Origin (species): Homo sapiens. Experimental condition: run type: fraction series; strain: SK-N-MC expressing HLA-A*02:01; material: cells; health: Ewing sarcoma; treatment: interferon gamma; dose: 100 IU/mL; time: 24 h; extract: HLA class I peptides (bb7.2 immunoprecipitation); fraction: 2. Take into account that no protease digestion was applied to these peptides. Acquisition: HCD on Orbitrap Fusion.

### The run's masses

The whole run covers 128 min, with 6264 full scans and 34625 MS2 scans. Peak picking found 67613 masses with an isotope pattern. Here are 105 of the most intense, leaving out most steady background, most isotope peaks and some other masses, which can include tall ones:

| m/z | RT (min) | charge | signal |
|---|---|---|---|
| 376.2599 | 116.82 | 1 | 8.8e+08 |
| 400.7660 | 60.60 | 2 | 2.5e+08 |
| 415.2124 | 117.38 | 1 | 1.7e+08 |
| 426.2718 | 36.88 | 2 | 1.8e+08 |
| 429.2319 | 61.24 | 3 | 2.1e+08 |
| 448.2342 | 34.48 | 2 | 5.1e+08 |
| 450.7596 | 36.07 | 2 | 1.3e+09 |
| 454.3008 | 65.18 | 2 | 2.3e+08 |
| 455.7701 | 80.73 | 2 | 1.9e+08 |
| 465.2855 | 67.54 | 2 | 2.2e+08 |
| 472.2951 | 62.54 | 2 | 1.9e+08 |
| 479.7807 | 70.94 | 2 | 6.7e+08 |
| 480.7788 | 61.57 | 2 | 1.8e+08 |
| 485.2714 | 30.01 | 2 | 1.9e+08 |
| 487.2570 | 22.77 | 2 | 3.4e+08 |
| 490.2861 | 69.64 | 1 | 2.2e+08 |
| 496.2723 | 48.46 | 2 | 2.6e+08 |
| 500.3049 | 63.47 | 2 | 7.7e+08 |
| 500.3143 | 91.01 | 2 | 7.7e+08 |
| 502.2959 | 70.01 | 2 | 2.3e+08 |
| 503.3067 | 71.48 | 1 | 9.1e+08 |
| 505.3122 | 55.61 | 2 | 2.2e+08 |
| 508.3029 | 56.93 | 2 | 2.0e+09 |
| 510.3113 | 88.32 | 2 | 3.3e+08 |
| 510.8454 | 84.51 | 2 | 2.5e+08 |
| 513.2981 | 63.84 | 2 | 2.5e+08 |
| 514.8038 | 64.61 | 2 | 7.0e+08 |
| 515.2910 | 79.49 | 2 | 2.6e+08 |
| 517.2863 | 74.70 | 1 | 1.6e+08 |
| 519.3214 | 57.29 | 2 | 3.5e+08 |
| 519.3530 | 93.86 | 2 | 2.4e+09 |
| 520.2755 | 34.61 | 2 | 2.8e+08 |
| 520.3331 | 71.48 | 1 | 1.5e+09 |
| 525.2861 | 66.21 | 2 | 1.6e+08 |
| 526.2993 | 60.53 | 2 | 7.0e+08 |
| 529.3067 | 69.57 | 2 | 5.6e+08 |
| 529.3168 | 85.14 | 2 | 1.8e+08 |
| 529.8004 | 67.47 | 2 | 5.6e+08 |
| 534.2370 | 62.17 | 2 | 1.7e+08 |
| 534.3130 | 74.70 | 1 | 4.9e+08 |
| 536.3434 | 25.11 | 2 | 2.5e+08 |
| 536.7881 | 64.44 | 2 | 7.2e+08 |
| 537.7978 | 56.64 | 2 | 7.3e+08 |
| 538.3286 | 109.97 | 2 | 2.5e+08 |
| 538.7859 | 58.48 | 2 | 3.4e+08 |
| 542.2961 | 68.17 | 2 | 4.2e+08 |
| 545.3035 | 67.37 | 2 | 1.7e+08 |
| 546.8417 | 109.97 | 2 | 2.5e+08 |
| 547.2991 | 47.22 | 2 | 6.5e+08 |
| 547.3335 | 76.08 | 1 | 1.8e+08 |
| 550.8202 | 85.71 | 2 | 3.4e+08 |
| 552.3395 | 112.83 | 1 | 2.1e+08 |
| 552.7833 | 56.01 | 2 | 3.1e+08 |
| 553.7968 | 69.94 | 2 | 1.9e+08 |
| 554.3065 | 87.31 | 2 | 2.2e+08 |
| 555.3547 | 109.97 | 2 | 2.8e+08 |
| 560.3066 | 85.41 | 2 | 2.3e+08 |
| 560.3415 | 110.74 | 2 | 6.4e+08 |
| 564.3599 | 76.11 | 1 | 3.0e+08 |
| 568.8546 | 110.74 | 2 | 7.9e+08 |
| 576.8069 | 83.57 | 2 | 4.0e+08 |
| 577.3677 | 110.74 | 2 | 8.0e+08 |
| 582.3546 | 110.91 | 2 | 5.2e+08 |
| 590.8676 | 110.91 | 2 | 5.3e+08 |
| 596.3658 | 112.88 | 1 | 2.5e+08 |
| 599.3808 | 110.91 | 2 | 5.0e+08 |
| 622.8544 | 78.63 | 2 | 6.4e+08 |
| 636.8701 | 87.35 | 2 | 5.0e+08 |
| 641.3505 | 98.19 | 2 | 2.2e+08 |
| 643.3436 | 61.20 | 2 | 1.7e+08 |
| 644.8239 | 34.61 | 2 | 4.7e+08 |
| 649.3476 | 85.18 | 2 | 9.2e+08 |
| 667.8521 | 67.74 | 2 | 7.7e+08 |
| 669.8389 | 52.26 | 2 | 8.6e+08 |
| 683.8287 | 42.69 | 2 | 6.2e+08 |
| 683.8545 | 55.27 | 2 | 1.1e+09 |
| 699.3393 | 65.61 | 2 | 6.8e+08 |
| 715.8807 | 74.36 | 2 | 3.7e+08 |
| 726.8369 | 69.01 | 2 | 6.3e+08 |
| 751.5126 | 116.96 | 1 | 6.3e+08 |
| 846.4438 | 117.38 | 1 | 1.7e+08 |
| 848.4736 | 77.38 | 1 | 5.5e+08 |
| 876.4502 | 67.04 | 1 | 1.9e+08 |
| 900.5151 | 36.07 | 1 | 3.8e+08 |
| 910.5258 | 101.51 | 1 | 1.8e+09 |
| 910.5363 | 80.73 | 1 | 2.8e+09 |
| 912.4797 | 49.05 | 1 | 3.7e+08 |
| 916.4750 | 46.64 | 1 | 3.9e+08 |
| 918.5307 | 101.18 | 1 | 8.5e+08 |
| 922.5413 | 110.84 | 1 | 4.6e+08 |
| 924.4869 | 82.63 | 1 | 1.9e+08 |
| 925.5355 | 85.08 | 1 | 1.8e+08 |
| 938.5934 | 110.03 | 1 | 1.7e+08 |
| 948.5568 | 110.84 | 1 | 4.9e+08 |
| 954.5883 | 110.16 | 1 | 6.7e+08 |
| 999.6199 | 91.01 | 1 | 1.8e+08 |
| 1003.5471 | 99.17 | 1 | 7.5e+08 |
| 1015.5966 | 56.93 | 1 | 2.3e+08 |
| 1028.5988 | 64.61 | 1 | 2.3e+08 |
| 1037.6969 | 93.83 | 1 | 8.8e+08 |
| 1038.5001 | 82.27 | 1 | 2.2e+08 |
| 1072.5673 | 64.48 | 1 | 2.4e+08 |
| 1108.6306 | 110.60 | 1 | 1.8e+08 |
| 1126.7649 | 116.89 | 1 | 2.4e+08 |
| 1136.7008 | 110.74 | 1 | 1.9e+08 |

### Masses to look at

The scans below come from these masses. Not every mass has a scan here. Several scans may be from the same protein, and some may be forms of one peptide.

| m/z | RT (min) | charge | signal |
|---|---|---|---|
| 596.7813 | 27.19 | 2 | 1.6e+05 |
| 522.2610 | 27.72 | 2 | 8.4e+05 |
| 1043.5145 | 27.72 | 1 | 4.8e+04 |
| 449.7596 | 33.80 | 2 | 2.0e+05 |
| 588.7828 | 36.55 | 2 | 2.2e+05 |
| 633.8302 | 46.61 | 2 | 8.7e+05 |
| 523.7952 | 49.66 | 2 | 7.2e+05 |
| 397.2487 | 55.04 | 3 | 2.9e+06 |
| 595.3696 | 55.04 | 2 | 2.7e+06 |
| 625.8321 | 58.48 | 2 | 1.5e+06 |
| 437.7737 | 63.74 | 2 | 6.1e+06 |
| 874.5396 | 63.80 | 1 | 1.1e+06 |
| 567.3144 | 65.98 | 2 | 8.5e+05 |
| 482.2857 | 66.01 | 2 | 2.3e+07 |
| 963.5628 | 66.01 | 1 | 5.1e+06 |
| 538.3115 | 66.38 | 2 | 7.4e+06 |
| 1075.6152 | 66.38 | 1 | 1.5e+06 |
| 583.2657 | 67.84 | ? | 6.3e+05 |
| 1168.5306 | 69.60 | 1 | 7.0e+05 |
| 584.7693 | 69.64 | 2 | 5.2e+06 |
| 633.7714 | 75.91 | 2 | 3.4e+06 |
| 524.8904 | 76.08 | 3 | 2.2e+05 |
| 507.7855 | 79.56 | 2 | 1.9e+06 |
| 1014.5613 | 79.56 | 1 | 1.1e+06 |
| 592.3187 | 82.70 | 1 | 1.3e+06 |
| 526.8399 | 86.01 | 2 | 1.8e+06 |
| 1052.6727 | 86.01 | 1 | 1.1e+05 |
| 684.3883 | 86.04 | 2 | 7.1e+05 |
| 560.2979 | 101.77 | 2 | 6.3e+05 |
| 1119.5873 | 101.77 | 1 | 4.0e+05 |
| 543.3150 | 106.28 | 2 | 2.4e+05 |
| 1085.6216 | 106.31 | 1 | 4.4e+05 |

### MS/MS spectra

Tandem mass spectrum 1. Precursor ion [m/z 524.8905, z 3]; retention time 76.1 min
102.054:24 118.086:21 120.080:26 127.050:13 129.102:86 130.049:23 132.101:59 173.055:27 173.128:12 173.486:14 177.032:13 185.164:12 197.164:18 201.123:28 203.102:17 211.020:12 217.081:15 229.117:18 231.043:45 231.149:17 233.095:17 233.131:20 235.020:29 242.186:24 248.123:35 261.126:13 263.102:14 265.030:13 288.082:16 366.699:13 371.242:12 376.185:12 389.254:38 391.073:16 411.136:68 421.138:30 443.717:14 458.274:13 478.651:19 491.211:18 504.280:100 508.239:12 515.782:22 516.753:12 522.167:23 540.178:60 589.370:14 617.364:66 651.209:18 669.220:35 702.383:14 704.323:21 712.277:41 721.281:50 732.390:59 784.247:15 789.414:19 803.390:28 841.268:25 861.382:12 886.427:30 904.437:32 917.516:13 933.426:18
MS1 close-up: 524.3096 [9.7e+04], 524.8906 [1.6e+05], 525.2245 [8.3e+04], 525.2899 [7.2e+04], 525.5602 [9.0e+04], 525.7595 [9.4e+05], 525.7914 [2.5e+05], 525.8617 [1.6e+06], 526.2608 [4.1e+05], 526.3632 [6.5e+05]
Labelled peaks: none made
Potential peptides: unknown

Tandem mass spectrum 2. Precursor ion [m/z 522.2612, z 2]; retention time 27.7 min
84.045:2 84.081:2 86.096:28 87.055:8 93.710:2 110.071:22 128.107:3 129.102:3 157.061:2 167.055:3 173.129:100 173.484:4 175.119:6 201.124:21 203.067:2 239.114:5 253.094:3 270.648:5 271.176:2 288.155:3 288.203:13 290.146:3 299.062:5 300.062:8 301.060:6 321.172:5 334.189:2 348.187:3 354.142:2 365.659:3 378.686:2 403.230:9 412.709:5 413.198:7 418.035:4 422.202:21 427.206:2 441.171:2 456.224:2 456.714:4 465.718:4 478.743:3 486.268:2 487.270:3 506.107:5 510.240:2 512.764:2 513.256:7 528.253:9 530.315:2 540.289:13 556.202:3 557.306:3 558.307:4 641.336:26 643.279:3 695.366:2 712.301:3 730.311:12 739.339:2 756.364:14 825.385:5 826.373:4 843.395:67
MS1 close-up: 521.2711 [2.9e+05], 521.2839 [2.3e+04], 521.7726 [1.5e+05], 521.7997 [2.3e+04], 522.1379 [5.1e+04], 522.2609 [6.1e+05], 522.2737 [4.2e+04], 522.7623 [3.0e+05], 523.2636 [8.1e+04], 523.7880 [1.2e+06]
Labelled peaks:
ion	m/z
y2 +RL	288.203
y3 +D	403.230
y4 +H	540.289
y4 2+	270.648
y5 +T	641.336
y5 2+	321.172
y6 +D	756.364
y6 2+	378.686
y7 +S	843.395
y7 2+	422.202
y8 2+ +L	478.743
b2 +SL	201.124
b3 +S	288.155
b8 2+	456.714
y2-NH3	271.176
y6-NH3	739.339
y7-H2O	825.385
y7-NH3	826.373
y7-H2O 2+	413.198
a2	173.129
precursor-H2O 2+	513.256
SD internal	203.067
TH internal	239.114
HD internal	253.094
DTH internal	354.142
SDTH internal	441.171
THDR internal	510.240
L/I immonium	86.096
H immonium	110.071
Potential peptides:
  SLSDTHDRL, secure
Source protein: DNA repair and recombination protein RAD54-like (RAD54L, Q92698)

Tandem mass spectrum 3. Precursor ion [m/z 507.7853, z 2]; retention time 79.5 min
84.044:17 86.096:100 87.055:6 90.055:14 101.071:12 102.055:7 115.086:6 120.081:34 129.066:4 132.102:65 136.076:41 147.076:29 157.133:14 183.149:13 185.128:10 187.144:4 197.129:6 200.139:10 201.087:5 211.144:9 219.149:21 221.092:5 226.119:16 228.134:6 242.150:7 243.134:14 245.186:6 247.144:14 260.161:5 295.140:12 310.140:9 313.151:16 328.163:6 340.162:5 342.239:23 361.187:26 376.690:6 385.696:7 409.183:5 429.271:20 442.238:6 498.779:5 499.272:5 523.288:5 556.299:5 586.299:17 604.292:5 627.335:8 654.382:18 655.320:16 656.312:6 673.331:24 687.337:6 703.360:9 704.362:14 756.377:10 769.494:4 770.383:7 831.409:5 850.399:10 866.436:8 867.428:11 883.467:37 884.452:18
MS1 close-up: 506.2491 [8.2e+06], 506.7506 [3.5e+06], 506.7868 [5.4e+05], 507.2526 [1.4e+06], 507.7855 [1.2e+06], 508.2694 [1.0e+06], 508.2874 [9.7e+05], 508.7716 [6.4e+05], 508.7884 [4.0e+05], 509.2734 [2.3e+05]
Labelled peaks:
ion	m/z
y1 +L	132.102
y2 +L	245.186
y3 +P	342.239
y4 +S	429.271
y6 +PQ	654.382
b2 +FV	247.144
b3 +N	361.187
b5 +PQ	586.299
b6 +S	673.331
b7 +P	770.383
b8 +L	883.467
b6-H2O	655.320
b8-NH3	866.436
a2	219.149
precursor-H2O 2+	498.779
precursor-NH3 2+	499.272
PL-CO internal	183.149
PL internal	211.144
PQ internal	226.119
PQS-H2O internal	295.140
PQS internal	313.151
NPQ internal	340.162
PQSPL internal	523.288
Q-NH3 immonium	84.044
L/I immonium	86.096
N immonium	87.055
Q immonium	101.071
F immonium	120.081
Potential peptides:
  FVNPQSPLL, secure
Source protein: Bifunctional heparan sulfate N-deacetylase/N-sulfotransferase 4 (NDST4, Q9H3R1)
Probably mixed in: ALLEEAEQL, 2+, precursor 508.27. Ions: b2 185.128, y2 260.161, b5 556.299, b6 627.335, b7 756.377, y7 831.409

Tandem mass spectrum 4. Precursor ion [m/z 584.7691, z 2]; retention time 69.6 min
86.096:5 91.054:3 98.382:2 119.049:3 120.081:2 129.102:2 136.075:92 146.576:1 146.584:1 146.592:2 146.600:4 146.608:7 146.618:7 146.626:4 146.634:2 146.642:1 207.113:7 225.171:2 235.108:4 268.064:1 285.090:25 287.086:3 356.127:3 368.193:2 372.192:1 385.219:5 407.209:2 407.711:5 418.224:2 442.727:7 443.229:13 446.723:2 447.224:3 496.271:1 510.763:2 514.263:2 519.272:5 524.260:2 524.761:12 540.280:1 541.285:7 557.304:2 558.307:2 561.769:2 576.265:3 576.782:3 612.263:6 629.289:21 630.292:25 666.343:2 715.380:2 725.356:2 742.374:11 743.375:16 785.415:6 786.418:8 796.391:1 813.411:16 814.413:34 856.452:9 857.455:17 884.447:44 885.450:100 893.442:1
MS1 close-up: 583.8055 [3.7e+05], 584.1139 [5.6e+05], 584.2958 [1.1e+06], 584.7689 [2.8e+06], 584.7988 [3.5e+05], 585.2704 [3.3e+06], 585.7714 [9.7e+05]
Labelled peaks:
ion	m/z
y2 +YC	285.090
y3 +A	356.127
b3 +RLD	385.219
b4 +E	514.263
b5 +D	629.289
b6 +L	742.374
b7 +A	813.411
b7 2+	407.209
b8 +A	884.447
b8 2+	442.727
b9 2+ +Y	524.260
b3-NH3	368.193
b5-NH3	612.263
b7-NH3	796.391
a7	785.415
a8	856.452
AY-CO internal	207.113
AY internal	235.108
L/I immonium	86.096
Y immonium	136.075
Potential peptides:
  RLDEDLAAYC, secure
Source protein: 2',3'-cyclic-nucleotide 3'-phosphodiesterase (CNP, P09543)

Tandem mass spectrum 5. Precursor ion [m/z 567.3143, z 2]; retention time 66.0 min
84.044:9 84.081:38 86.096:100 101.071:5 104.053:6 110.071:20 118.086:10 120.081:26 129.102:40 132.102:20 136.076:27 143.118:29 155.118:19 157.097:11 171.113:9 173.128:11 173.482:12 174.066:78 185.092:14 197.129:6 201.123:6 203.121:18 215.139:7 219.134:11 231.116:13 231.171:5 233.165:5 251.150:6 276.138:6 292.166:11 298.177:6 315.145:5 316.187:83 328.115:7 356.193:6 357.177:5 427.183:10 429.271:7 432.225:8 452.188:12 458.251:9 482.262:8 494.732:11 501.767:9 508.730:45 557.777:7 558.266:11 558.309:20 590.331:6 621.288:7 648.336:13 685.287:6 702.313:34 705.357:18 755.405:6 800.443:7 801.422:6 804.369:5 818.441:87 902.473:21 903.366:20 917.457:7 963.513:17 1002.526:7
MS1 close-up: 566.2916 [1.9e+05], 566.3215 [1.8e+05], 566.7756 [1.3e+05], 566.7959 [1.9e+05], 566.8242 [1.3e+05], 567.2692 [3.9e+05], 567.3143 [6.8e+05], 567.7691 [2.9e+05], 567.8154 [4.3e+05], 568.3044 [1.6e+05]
Labelled peaks:
ion	m/z
y1 +L	132.102
y2 +S	219.134
y3 +P	316.187
y4 +L	429.271
y8	963.513
y8 2+	482.262
b2 +GI	171.113
b5 +YKQ	590.331
b6 +D	705.357
b7 +L	818.441
b8 2+ +P	458.251
b9 +S	1002.526
b9 2+	501.767
y2-H2O	201.123
y3-H2O	298.177
b7-NH3	801.422
a2	143.118
precursor-H2O 2+	558.309
PS-CO internal	157.097
PS internal	185.092
YK internal	292.166
QDL internal	357.177
Q-NH3 immonium	84.044
K-NH3 immonium	84.081
L/I immonium	86.096
Q immonium	101.071
Y immonium	136.076
Potential peptides:
  GIYKQDLPSL, secure
Source protein: Heat shock protein 105 kDa (HSPH1, Q92598)

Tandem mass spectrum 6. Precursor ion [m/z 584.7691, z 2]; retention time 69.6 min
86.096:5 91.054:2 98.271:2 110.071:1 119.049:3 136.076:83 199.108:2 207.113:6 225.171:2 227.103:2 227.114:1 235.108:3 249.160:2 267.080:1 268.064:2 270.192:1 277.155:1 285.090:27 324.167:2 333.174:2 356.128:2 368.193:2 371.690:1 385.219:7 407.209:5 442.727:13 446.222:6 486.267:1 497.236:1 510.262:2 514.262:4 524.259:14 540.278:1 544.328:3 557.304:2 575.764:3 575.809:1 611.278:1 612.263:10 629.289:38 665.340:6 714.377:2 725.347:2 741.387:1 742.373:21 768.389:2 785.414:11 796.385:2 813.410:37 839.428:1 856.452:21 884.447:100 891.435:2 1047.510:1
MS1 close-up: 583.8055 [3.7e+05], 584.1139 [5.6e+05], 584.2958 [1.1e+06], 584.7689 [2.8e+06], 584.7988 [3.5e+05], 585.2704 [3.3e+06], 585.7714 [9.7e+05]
The same precursor as scan 4 and at about the same time. Shared peaks include scan 4's b6, b7, b7 2+, b8, b8 2+, b9 2+, y2 and y3.
Labelled peaks:
ion	m/z
y2 +YC	285.090
y3 +A	356.128
b2 +RL	270.192
b3 +D	385.219
b4 +E	514.262
b5 +D	629.289
b6 +L	742.373
b6 2+	371.690
b7 +A	813.410
b7 2+	407.209
b8 +A	884.447
b8 2+	442.727
b9 +Y	1047.510
b9 2+	524.259
y2-H2O	267.080
b3-NH3	368.193
b4-NH3	497.236
b5-H2O	611.278
b5-NH3	612.263
b6-NH3	725.347
b7-NH3	796.385
a4	486.267
a6	714.377
a7	785.414
a8	856.452
precursor-H2O 2+	575.764
AY-CO internal	207.113
AY internal	235.108
L/I immonium	86.096
Y immonium	136.076
Potential peptides:
  RLDEDLAAYC, secure
Source protein: 2',3'-cyclic-nucleotide 3'-phosphodiesterase (CNP, P09543)

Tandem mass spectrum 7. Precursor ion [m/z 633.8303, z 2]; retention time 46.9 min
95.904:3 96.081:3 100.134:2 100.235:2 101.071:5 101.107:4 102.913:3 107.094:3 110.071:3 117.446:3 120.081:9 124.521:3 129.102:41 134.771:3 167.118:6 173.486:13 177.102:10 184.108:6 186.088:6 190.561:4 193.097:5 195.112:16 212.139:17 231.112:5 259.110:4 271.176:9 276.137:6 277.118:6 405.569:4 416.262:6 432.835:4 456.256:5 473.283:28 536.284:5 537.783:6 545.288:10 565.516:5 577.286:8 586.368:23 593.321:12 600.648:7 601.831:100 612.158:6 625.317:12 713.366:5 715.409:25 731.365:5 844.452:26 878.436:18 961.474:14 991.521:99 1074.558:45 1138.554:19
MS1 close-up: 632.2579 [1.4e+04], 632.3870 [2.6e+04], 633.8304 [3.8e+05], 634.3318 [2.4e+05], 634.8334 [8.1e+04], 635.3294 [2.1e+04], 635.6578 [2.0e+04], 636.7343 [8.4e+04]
Labelled peaks:
ion	m/z
y3 +QRL	416.262
y4 +G	473.283
y5 +L	586.368
y6 +E	715.409
y7 +E	844.452
y8 +F	991.521
y9 +M(+15.99)	1138.554
b2 +KM(+15.99)	276.137
y2-NH3	271.176
y4-NH3	456.256
y9-CH4SO	1074.558
b2-CH4SO	212.139
b2-NH3	259.110
a1	101.107
precursor-CH4SO 2+	601.831
precursor-NH3 2+	625.317
Q immonium	101.071
F immonium	120.081
Potential peptides:
  KM(+15.99)FEELGQRL, secure
Source protein: Heat shock protein 105 kDa (HSPH1, Q92598)

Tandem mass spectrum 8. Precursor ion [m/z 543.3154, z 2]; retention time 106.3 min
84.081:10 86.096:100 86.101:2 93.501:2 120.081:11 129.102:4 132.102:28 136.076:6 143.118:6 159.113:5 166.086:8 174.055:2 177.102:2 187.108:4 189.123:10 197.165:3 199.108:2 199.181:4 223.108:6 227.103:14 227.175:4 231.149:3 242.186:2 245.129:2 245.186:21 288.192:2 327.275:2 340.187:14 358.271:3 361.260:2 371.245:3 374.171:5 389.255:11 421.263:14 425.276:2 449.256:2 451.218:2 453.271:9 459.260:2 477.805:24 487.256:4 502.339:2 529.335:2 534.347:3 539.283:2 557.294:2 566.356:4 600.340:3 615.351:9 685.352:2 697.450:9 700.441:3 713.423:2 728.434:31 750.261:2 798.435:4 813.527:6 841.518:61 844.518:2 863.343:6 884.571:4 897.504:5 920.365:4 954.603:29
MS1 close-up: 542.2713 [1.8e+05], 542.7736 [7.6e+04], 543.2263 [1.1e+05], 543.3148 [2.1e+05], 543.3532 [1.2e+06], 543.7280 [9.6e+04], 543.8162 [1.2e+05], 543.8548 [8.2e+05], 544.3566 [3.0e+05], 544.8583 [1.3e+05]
Labelled peaks:
ion	m/z
y1 +L	132.102
y2 +G	189.123
y3 +V	288.192
y5 +QI	529.335
b2 +SV	187.108
b6	557.294
b7 +Q	685.352
b8 +I	798.435
b9 +V	897.504
b6-H2O	539.283
a2	159.113
L/I immonium	86.096
Potential peptides:
  SVLDAAQIVGL, secure
Source protein: Heat shock protein 105 kDa (HSPH1, Q92598)

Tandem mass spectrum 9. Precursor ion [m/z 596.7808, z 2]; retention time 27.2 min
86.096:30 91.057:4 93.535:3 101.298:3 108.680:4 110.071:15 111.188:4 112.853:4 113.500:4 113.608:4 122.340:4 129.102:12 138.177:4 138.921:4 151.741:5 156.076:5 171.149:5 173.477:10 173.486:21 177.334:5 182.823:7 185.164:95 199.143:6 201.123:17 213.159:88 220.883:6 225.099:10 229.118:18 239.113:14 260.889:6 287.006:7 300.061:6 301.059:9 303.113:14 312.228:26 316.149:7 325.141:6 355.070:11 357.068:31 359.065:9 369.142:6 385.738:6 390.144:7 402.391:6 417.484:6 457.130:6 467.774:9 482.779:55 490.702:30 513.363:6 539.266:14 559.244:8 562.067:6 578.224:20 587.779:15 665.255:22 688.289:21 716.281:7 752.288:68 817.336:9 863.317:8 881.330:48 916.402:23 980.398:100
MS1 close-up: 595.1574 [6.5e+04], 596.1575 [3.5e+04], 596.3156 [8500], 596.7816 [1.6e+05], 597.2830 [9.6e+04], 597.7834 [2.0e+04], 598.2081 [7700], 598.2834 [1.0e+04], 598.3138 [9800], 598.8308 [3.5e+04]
Labelled peaks:
ion	m/z
y2 +HM(+15.99)	303.113
y3 +S	390.144
y5 +TS	578.224
y6 +S	665.255
y7 +S	752.288
y8 +E	881.330
y9 +V	980.398
y9 2+	490.702
b2 +LV	213.159
b3 +V	312.228
y2-CH4SO	239.113
y7-CH4SO	688.289
y8-CH4SO	817.336
y8-H2O	863.317
y9-CH4SO	916.402
a2	185.164
precursor-H2O 2+	587.779
VV-CO internal	171.149
VV internal	199.143
VE-CO internal	201.123
SH internal	225.099
VE internal	229.118
VES internal	316.149
L/I immonium	86.096
H immonium	110.071
Potential peptides:
  LVVESSTSSHM(+15.99), secure
Source protein: Rapamycin-insensitive companion of mTOR (RICTOR, Q6R327)

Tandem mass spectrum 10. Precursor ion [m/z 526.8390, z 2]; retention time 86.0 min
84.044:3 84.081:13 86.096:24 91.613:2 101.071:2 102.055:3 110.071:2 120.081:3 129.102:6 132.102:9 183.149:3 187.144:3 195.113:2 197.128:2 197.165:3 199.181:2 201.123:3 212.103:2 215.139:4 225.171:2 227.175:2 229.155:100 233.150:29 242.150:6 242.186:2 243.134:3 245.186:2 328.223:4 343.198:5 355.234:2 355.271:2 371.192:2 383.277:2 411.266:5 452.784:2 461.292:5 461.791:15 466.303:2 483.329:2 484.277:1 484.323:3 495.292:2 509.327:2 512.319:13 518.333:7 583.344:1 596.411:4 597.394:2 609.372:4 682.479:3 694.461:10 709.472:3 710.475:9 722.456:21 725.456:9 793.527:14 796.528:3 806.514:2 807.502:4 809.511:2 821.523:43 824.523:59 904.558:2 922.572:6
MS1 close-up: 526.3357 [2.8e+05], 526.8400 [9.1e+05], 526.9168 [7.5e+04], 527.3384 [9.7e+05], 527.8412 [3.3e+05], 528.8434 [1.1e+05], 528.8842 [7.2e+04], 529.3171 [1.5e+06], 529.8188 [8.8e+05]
Labelled peaks:
ion	m/z
y1 +L	132.102
y2 +P	229.155
y3 +V	328.223
b2 +LL	227.175
b3 +Q	355.234
b4 +K	483.329
b5 +I	596.411
b6 +E	725.456
b7 +V	824.523
b8 2+ +P	461.292
b4-NH3	466.303
b7-H2O	806.514
b7-NH3	807.502
b8-NH3	904.558
a2	199.181
a7	796.528
VP internal	197.128
IE-CO internal	215.139
LQ internal	242.150
KI internal	242.186
IE internal	243.134
E-H2O immonium	84.044
K-NH3 immonium	84.081
L/I immonium	86.096
Q immonium	101.071
E immonium	102.055
Potential peptides:
  LLQKIEVPL, probable
  LLKELLNPI, outside chance
Source protein: Heat shock protein 105 kDa (HSPH1, Q92598)

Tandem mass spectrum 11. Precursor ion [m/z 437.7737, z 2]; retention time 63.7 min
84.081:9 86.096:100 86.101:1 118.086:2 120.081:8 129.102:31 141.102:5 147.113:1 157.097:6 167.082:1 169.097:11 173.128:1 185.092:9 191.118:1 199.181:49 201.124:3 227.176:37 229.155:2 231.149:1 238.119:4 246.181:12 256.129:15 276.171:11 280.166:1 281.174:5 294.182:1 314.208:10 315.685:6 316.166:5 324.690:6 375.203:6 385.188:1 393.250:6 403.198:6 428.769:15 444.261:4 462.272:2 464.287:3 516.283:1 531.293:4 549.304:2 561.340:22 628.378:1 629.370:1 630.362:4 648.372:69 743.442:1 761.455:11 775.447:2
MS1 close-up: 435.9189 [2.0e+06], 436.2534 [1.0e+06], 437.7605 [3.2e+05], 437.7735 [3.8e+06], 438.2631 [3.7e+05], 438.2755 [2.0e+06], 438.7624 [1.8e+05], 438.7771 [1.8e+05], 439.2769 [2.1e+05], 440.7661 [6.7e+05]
Labelled peaks:
ion	m/z
y1 +V	118.086
y2 +K	246.181
y3 +F	393.250
y4 +A	464.287
y5 +P	561.340
y5 2+	281.174
y6 +S	648.372
y6 2+	324.690
y7 +L	761.455
b2 +IL	227.176
b3 +S	314.208
b6 +PAF	629.370
y2-NH3	229.155
y6-H2O	630.362
y6-H2O 2+	315.685
y7-H2O	743.442
a2	199.181
precursor-H2O 2+	428.769
PA-CO internal	141.102
SP-CO internal	157.097
SP-H2O internal	167.082
PA internal	169.097
LS-CO internal	173.128
SP internal	185.092
LS internal	201.124
SPA-H2O internal	238.119
SPA internal	256.129
FK internal	276.171
PAF internal	316.166
SPAF internal	403.198
PAFK internal	444.261
K-NH3 immonium	84.081
L/I immonium	86.096
F immonium	120.081
Potential peptides:
  ILSPAFKV, secure
Source protein: Heat shock protein 105 kDa (HSPH1, Q92598) (or a close relative)

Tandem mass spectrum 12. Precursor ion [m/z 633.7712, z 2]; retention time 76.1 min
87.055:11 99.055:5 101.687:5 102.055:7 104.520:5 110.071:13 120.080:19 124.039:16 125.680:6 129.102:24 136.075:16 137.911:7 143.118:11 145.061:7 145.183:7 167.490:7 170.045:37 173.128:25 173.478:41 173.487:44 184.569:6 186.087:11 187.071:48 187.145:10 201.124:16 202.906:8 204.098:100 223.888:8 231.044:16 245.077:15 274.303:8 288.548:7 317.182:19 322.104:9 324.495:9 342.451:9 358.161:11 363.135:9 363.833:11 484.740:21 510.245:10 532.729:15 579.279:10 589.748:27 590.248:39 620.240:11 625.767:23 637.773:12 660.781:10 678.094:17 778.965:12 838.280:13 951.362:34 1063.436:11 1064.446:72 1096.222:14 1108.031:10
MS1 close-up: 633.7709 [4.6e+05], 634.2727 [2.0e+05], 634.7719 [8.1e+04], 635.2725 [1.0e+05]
Labelled peaks: none made
Potential peptides: unassigned

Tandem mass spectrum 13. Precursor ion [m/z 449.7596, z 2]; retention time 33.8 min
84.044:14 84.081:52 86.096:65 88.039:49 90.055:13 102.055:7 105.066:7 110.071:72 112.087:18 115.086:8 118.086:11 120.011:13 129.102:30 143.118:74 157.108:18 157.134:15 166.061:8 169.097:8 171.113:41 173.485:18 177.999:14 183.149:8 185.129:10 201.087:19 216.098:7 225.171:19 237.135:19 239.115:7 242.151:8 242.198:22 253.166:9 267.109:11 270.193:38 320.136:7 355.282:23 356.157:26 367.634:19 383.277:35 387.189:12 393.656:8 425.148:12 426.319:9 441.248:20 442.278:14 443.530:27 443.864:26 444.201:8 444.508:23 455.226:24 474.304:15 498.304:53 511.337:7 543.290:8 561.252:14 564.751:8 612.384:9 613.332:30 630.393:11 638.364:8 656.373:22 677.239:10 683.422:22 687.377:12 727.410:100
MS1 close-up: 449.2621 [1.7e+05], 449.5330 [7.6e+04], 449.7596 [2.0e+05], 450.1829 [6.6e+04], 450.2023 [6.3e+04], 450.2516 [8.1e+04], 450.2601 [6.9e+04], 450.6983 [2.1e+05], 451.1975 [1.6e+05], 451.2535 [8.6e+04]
Labelled peaks:
ion	m/z
y1 +A	90.055
y4 +PVR	442.278
y6 +GI	612.384
y7 +A	683.422
b2 +SQ	216.098
precursor-NH3 2+	441.248
Q-NH3 immonium	84.044
L/I immonium	86.096
R-NH3 immonium	112.087
Potential peptides:
  SQAGIPVRA, outside chance
  SQAAVPARV, outside chance
Probably mixed in: AVALRPAEA, 2+, precursor 449.26. Ions: b2 171.113, b3 242.151, y4 387.189, b5 511.337, y5 543.290, y6 656.373, y7 727.410

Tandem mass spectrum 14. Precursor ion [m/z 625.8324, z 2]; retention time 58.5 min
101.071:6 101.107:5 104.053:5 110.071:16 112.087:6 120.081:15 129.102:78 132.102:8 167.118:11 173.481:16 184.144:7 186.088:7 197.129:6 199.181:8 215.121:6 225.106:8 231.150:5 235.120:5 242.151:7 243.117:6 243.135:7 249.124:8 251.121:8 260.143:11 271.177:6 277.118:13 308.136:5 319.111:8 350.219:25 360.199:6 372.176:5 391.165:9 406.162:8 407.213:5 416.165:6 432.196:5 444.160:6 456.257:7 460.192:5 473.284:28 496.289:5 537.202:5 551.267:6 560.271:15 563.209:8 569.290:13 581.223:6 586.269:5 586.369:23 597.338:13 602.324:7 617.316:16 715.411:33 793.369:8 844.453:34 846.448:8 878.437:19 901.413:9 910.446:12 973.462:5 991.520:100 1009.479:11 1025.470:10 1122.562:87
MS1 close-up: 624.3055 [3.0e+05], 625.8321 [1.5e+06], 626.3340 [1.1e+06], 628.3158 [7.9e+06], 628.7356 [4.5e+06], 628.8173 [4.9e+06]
Relative to scan 7, the neutral mass is about 16.00 Da lighter. Shared peaks include scan 7's y4, y5, y6, y7 and y8. Shifted by that mass: that scan's b2 to 260.143, y9 to 1122.562.
Labelled peaks:
ion	m/z
y1 +L	132.102
y4 +GQR	473.284
y5 +L	586.369
y6 +E	715.411
y7 +E	844.453
y8 +F	991.520
y9 +M	1122.562
b2 +KM	260.143
b3 +F	407.213
y2-NH3	271.177
y4-NH3	456.257
b2-NH3	243.117
a1	101.107
precursor-NH3 2+	617.316
GQ internal	186.088
EL internal	243.135
FE-CO internal	249.124
FE internal	277.118
EEL internal	372.176
FEE internal	406.162
MFEE internal	537.202
Q immonium	101.071
M immonium	104.053
R-NH3 immonium	112.087
F immonium	120.081
Potential peptides:
  KMFEELGQRL, secure
Source protein: Heat shock protein 105 kDa (HSPH1, Q92598)

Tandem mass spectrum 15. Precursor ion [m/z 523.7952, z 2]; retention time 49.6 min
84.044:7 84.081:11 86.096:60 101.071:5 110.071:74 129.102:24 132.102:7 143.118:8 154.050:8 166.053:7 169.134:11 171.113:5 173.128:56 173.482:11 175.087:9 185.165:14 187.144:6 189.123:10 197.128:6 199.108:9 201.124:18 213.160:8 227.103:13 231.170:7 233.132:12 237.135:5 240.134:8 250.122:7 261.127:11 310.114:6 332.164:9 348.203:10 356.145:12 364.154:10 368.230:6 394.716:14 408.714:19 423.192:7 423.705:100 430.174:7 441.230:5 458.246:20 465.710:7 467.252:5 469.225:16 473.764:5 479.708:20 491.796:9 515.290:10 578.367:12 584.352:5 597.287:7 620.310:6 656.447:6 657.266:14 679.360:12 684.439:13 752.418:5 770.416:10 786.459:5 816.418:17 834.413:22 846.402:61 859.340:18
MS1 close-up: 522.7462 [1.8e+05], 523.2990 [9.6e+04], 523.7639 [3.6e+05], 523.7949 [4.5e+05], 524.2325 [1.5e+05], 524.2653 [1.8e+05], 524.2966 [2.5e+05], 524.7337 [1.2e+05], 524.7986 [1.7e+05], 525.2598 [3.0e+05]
Labelled peaks:
ion	m/z
y1 +I	132.102
y2 +V	231.170
y3 +H	368.230
y5 +PL	578.367
y7 +AH	786.459
b2 +M(+15.99)L	261.127
b3 +A	332.164
b4 +H	469.225
b6 +PL	679.360
b7 +H	816.418
b7 2+	408.714
b8 2+ +V	458.246
y2-H2O	213.160
b2-CH4SO	197.128
b7-CH4SO	752.418
a2	233.132
a4	441.230
precursor-CH4SO 2+	491.796
HPL internal	348.203
L/I immonium	86.096
H immonium	110.071
Potential peptides:
  M(+15.99)LAHPLHVI, secure
Source protein: Mitochondrial carrier homolog 1 (MTCH1, Q9NZJ7)

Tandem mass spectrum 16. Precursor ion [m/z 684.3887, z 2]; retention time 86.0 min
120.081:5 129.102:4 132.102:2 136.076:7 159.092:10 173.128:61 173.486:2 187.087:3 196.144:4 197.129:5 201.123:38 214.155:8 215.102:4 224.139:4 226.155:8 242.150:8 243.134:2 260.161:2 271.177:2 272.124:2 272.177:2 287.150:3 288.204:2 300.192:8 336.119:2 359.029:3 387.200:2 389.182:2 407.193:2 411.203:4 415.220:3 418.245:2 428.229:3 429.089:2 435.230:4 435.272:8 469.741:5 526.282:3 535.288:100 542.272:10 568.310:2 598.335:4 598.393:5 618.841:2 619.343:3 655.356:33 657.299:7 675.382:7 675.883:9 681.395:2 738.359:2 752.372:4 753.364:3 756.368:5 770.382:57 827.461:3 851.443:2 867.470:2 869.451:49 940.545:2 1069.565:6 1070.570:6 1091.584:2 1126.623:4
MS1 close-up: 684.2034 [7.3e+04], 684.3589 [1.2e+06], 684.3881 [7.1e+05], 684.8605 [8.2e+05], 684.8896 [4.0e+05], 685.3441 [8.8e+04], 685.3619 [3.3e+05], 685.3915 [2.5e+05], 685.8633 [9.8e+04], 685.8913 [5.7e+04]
Labelled peaks:
ion	m/z
y1 +L	132.102
y2 +Q	260.161
y5 +PKI	598.393
y7 +DN	827.461
y8 +L	940.545
y9 +W	1126.623
b2 +QL	242.150
b3 +W	428.229
b6 +LDN	770.382
b10 2+	618.841
y2-NH3	243.134
b2-H2O	224.139
b3-NH3	411.203
b6-H2O	752.372
b6-NH3	753.364
b9-NH3	1091.584
a2	214.155
precursor-H2O 2+	675.382
W immonium	159.092
b10 2+ M+1	619.343
precursor-H2O 2+ M+1	675.883
Potential peptides:
  QLWLDNPKIQL, secure
Source protein: Lysine-specific histone demethylase 1A (KDM1A, O60341)

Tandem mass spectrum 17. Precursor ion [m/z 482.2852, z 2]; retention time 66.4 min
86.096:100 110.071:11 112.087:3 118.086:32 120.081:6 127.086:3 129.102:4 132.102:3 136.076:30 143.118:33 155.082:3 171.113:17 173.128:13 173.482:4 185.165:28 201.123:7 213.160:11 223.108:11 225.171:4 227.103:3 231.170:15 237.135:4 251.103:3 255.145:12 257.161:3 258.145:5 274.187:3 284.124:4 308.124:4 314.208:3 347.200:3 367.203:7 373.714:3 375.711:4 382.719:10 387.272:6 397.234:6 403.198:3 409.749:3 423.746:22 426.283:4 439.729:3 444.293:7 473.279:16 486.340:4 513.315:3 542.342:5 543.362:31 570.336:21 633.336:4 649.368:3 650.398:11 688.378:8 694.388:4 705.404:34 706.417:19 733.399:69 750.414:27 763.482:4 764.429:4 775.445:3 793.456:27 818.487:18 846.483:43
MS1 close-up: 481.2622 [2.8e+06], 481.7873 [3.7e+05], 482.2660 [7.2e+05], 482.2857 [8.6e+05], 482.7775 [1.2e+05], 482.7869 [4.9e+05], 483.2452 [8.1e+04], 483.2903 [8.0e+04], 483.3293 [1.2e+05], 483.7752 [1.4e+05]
Labelled peaks:
ion	m/z
y1 +V	118.086
y2 +R	274.187
y3 +I	387.272
y4 +V	486.340
y5 +G	543.362
y7 +SY	793.456
y7 2+	397.234
b2 +GL	171.113
b3 +S	258.145
b8	846.483
b8 2+	423.746
y2-NH3	257.161
y7-H2O	775.445
b4-H2O	403.198
a2	143.118
a8	818.487
precursor-H2O 2+	473.279
LS-CO internal	173.128
VI-CO internal	185.165
LS internal	201.123
VI internal	213.160
SY-CO internal	223.108
SY internal	251.103
SYG internal	308.124
L/I immonium	86.096
R-NH3 immonium	112.087
Y immonium	136.076
Potential peptides:
  GLSYGVIRV, secure
Source protein: Disco-interacting protein 2 homolog A (DIP2A, Q14689) (or a close relative)
Probably mixed in: RLGVSGYLV, 2+, precursor 482.29. Ions: y2 231.170, b4 426.283, b5 513.315, b6 570.336, b7 733.399

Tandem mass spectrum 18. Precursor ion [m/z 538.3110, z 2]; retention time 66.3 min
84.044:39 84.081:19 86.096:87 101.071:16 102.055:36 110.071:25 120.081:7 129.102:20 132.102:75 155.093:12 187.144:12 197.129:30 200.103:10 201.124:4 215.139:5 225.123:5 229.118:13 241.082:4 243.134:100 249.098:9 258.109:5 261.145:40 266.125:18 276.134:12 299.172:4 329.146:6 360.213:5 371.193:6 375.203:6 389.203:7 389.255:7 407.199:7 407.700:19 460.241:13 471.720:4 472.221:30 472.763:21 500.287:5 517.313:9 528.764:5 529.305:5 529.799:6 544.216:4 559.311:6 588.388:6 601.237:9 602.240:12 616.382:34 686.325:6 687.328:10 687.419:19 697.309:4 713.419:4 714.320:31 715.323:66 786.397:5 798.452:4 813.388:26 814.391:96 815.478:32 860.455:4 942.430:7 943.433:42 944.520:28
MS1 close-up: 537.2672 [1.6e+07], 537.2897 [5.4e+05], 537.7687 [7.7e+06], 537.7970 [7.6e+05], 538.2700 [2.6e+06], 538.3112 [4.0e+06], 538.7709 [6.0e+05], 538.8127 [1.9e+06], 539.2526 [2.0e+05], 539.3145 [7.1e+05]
Labelled peaks:
ion	m/z
y1 +L	132.102
y2 +E	261.145
y3 +Q	389.203
y4 +A	460.241
y5 +V	559.311
b3 +KIF	389.255
b4 +Q	517.313
b5 +V	616.382
b6 +A	687.419
b7 +Q	815.478
b8 +E	944.520
b8 2+	472.763
y2-H2O	243.134
y3-H2O	371.193
b4-NH3	500.287
b7-NH3	798.452
a5	588.388
precursor-H2O 2+	529.305
precursor-NH3 2+	529.799
AQ internal	200.103
QE internal	258.109
FQ internal	276.134
QVA internal	299.172
AQE internal	329.146
FQV internal	375.203
E-H2O immonium	84.044
K-NH3 immonium	84.081
L/I immonium	86.096
Q immonium	101.071
E immonium	102.055
F immonium	120.081
Potential peptides:
  KIFQVAQEL, secure
Source protein: Translin-associated protein X (TSNAX, Q99598)
Probably mixed in: HQYDGLVEL, 2+, precursor 537.27. Ions: b2 266.125, y3 360.213, b4 544.216, b5 601.237, b6 714.320, b7 813.388, b8 942.430

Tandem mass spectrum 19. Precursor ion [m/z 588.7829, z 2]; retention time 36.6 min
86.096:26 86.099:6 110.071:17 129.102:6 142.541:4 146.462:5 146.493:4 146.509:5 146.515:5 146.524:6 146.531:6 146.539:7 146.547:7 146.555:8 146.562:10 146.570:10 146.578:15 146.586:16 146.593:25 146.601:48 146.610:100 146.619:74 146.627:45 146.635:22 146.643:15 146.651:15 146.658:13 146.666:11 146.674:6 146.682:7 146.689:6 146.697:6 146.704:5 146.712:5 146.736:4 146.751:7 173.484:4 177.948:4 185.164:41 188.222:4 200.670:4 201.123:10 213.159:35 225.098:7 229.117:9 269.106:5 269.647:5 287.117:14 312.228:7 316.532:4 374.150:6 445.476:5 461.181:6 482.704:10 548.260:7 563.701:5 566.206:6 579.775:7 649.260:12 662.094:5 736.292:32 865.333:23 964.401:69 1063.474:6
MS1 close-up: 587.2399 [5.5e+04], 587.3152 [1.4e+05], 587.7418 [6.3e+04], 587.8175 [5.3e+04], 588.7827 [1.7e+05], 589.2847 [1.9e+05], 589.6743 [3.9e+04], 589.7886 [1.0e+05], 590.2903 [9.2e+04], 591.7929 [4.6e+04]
Compared with scan 9, this peptide measures about 16.00 Da lighter. Shared peaks include that scan's b2 and b3. Moved by the same mass: scan 9's y2 to 287.117, y3 to 374.150, y6 to 649.260, y7 to 736.292, y8 to 865.333.
Labelled peaks:
ion	m/z
y2 +HM	287.117
y3 +S	374.150
y4 +S	461.181
y6 +ST	649.260
y7 +S	736.292
y8 +E	865.333
y9 +V	964.401
y9 2+	482.704
y10 +V	1063.474
b2 +LV	213.159
b3 +V	312.228
y2-H2O	269.106
a2	185.164
precursor-H2O 2+	579.775
L/I immonium	86.096
H immonium	110.071
Potential peptides:
  LVVESSTSSHM, secure
Source protein: Rapamycin-insensitive companion of mTOR (RICTOR, Q6R327)

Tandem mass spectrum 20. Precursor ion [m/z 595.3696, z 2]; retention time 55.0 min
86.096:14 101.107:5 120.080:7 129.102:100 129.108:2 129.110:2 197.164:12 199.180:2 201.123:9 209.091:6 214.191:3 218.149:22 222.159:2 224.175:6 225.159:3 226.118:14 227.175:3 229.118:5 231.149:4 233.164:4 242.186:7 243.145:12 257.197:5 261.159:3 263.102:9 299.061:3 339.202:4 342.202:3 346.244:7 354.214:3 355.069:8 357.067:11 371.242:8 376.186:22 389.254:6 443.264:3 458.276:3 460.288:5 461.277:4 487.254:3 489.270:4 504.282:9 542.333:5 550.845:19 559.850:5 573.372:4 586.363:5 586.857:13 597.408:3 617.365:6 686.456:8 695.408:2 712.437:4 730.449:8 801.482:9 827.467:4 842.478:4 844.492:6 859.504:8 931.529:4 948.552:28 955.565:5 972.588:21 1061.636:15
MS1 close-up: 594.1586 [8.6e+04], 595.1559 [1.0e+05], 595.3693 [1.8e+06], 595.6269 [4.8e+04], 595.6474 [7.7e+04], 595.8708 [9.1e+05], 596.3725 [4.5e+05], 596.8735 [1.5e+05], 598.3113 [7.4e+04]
Labelled peaks:
ion	m/z
y2 +KA	218.149
y3 +K	346.244
y4 +N	460.288
y5 +L	573.372
y6 +L	686.456
y7 +D	801.482
y8 +F	948.552
y9 +L	1061.636
b2 +KL	242.186
b3 +F	389.254
b4 +D	504.282
b5 +L	617.365
b6 +L	730.449
b7 +N	844.492
b8 +K	972.588
b9 2+ +K	550.845
y2-NH3	201.123
y4-NH3	443.264
y8-NH3	931.529
b2-H2O	224.175
b2-NH3	225.159
b3-H2O	371.242
b4-NH3	487.254
b6-H2O	712.437
b7-NH3	827.467
b8-NH3	955.565
b9-NH3 2+	542.333
a1	101.107
a2	214.191
precursor-H2O 2+	586.363
precursor-NH3 2+	586.857
LL-CO internal	199.180
LL internal	227.175
DL internal	229.118
LF-CO internal	233.164
NK internal	243.145
KK internal	257.197
LF internal	261.159
FD internal	263.102
DLL internal	342.202
LFD internal	376.186
LFDL internal	489.270
L/I immonium	86.096
F immonium	120.080
Potential peptides:
  KLFDLLNKKA, secure
Source protein: Kinesin-like protein KIF2C (KIF2C, Q99661)

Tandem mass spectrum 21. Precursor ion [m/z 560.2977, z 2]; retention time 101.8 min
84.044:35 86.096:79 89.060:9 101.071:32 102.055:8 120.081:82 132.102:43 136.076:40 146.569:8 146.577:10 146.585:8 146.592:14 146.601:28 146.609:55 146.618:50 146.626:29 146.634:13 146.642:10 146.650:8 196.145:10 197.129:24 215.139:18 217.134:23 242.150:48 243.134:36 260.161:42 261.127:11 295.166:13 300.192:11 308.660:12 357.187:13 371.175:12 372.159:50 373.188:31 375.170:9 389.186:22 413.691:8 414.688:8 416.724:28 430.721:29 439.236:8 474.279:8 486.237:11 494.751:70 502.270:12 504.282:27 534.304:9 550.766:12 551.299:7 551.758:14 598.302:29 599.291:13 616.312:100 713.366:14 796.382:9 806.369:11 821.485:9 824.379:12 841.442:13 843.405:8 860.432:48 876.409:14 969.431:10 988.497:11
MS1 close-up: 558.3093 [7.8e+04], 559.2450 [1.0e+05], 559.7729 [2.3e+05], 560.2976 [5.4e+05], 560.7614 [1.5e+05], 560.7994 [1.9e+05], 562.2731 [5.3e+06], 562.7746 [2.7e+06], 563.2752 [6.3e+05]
Labelled peaks:
ion	m/z
y1 +L	132.102
y2 +Q	260.161
y4 +PF	504.282
b2 +QL	242.150
b3 +M(+15.99)	389.186
b4 +I	502.270
b5 +N	616.312
b6 +P	713.366
b7 +F	860.432
b8 +Q	988.497
y2-NH3	243.134
b3-H2O	371.175
b3-NH3	372.159
b5-H2O	598.302
b5-NH3	599.291
b7-NH3	843.405
a1	101.071
a4	474.279
LM(+15.99) internal	261.127
PFQ internal	373.188
M(+15.99)IN internal	375.170
Q-NH3 immonium	84.044
L/I immonium	86.096
F immonium	120.081
Potential peptides:
  QLM(+15.99)INPFQL, secure
Source protein: Zinc finger homeobox protein 4 (ZFHX4, Q86UP3)

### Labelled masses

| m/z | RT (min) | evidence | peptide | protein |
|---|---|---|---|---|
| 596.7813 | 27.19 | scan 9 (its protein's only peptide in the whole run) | LVVESSTSSHM(+15.99) | RICTOR (rests on one peptide) |
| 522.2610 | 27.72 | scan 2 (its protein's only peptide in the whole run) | SLSDTHDRL | RAD54L (rests on one peptide) |
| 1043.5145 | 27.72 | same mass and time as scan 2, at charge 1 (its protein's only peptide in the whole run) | SLSDTHDRL | RAD54L (rests on one peptide) |
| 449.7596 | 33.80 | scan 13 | SQAGIPVRA (only a guess) | - |
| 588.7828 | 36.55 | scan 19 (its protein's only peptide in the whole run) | LVVESSTSSHM | RICTOR (rests on one peptide) |
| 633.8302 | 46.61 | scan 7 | KM(+15.99)FEELGQRL | HSPH1 |
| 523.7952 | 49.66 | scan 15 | M(+15.99)LAHPLHVI | MTCH1 |
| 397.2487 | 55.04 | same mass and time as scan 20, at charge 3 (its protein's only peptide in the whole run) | KLFDLLNKKA | KIF2C (rests on one peptide) |
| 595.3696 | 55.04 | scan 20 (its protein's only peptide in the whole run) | KLFDLLNKKA | KIF2C (rests on one peptide) |
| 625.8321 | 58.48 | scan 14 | KMFEELGQRL | HSPH1 |
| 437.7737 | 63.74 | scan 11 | ILSPAFKV | HSPH1 (or a close relative) |
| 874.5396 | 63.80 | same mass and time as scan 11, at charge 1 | ILSPAFKV | HSPH1 (or a close relative) |
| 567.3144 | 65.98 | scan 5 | GIYKQDLPSL | HSPH1 |
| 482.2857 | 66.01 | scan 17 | GLSYGVIRV | DIP2A (or a close relative) |
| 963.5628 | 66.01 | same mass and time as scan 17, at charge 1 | GLSYGVIRV | DIP2A (or a close relative) |
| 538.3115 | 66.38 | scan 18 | KIFQVAQEL | TSNAX |
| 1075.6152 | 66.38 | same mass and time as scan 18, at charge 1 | KIFQVAQEL | TSNAX |
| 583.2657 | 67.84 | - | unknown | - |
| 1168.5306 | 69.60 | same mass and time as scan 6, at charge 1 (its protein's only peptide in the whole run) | RLDEDLAAYC | CNP (rests on one peptide) |
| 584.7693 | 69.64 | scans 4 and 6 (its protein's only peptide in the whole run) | RLDEDLAAYC | CNP (rests on one peptide) |
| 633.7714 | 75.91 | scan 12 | unknown | - |
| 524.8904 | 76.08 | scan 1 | unknown | - |
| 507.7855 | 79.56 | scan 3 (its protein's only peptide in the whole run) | FVNPQSPLL | NDST4 (rests on one peptide) |
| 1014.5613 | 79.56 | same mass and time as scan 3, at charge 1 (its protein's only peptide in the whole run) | FVNPQSPLL | NDST4 (rests on one peptide) |
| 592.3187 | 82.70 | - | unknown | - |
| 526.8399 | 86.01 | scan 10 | LLQKIEVPL | HSPH1 |
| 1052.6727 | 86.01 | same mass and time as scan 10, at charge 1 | LLQKIEVPL | HSPH1 |
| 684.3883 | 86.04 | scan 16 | QLWLDNPKIQL | KDM1A |
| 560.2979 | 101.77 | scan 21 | QLM(+15.99)INPFQL | ZFHX4 |
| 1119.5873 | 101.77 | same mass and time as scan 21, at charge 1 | QLM(+15.99)INPFQL | ZFHX4 |
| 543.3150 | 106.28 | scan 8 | SVLDAAQIVGL | HSPH1 |
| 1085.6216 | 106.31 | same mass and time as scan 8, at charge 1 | SVLDAAQIVGL | HSPH1 |

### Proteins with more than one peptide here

- Scans 5, 7, 8, 10, 11 and 14: 5 peptides of Heat shock protein 105 kDa (HSPH1, Q92598). These scans cover residues 155-165, 182-191, 313-321, 382-389 and 714-723 of its 858 residues. 1 of the peptides could also come from a close relative.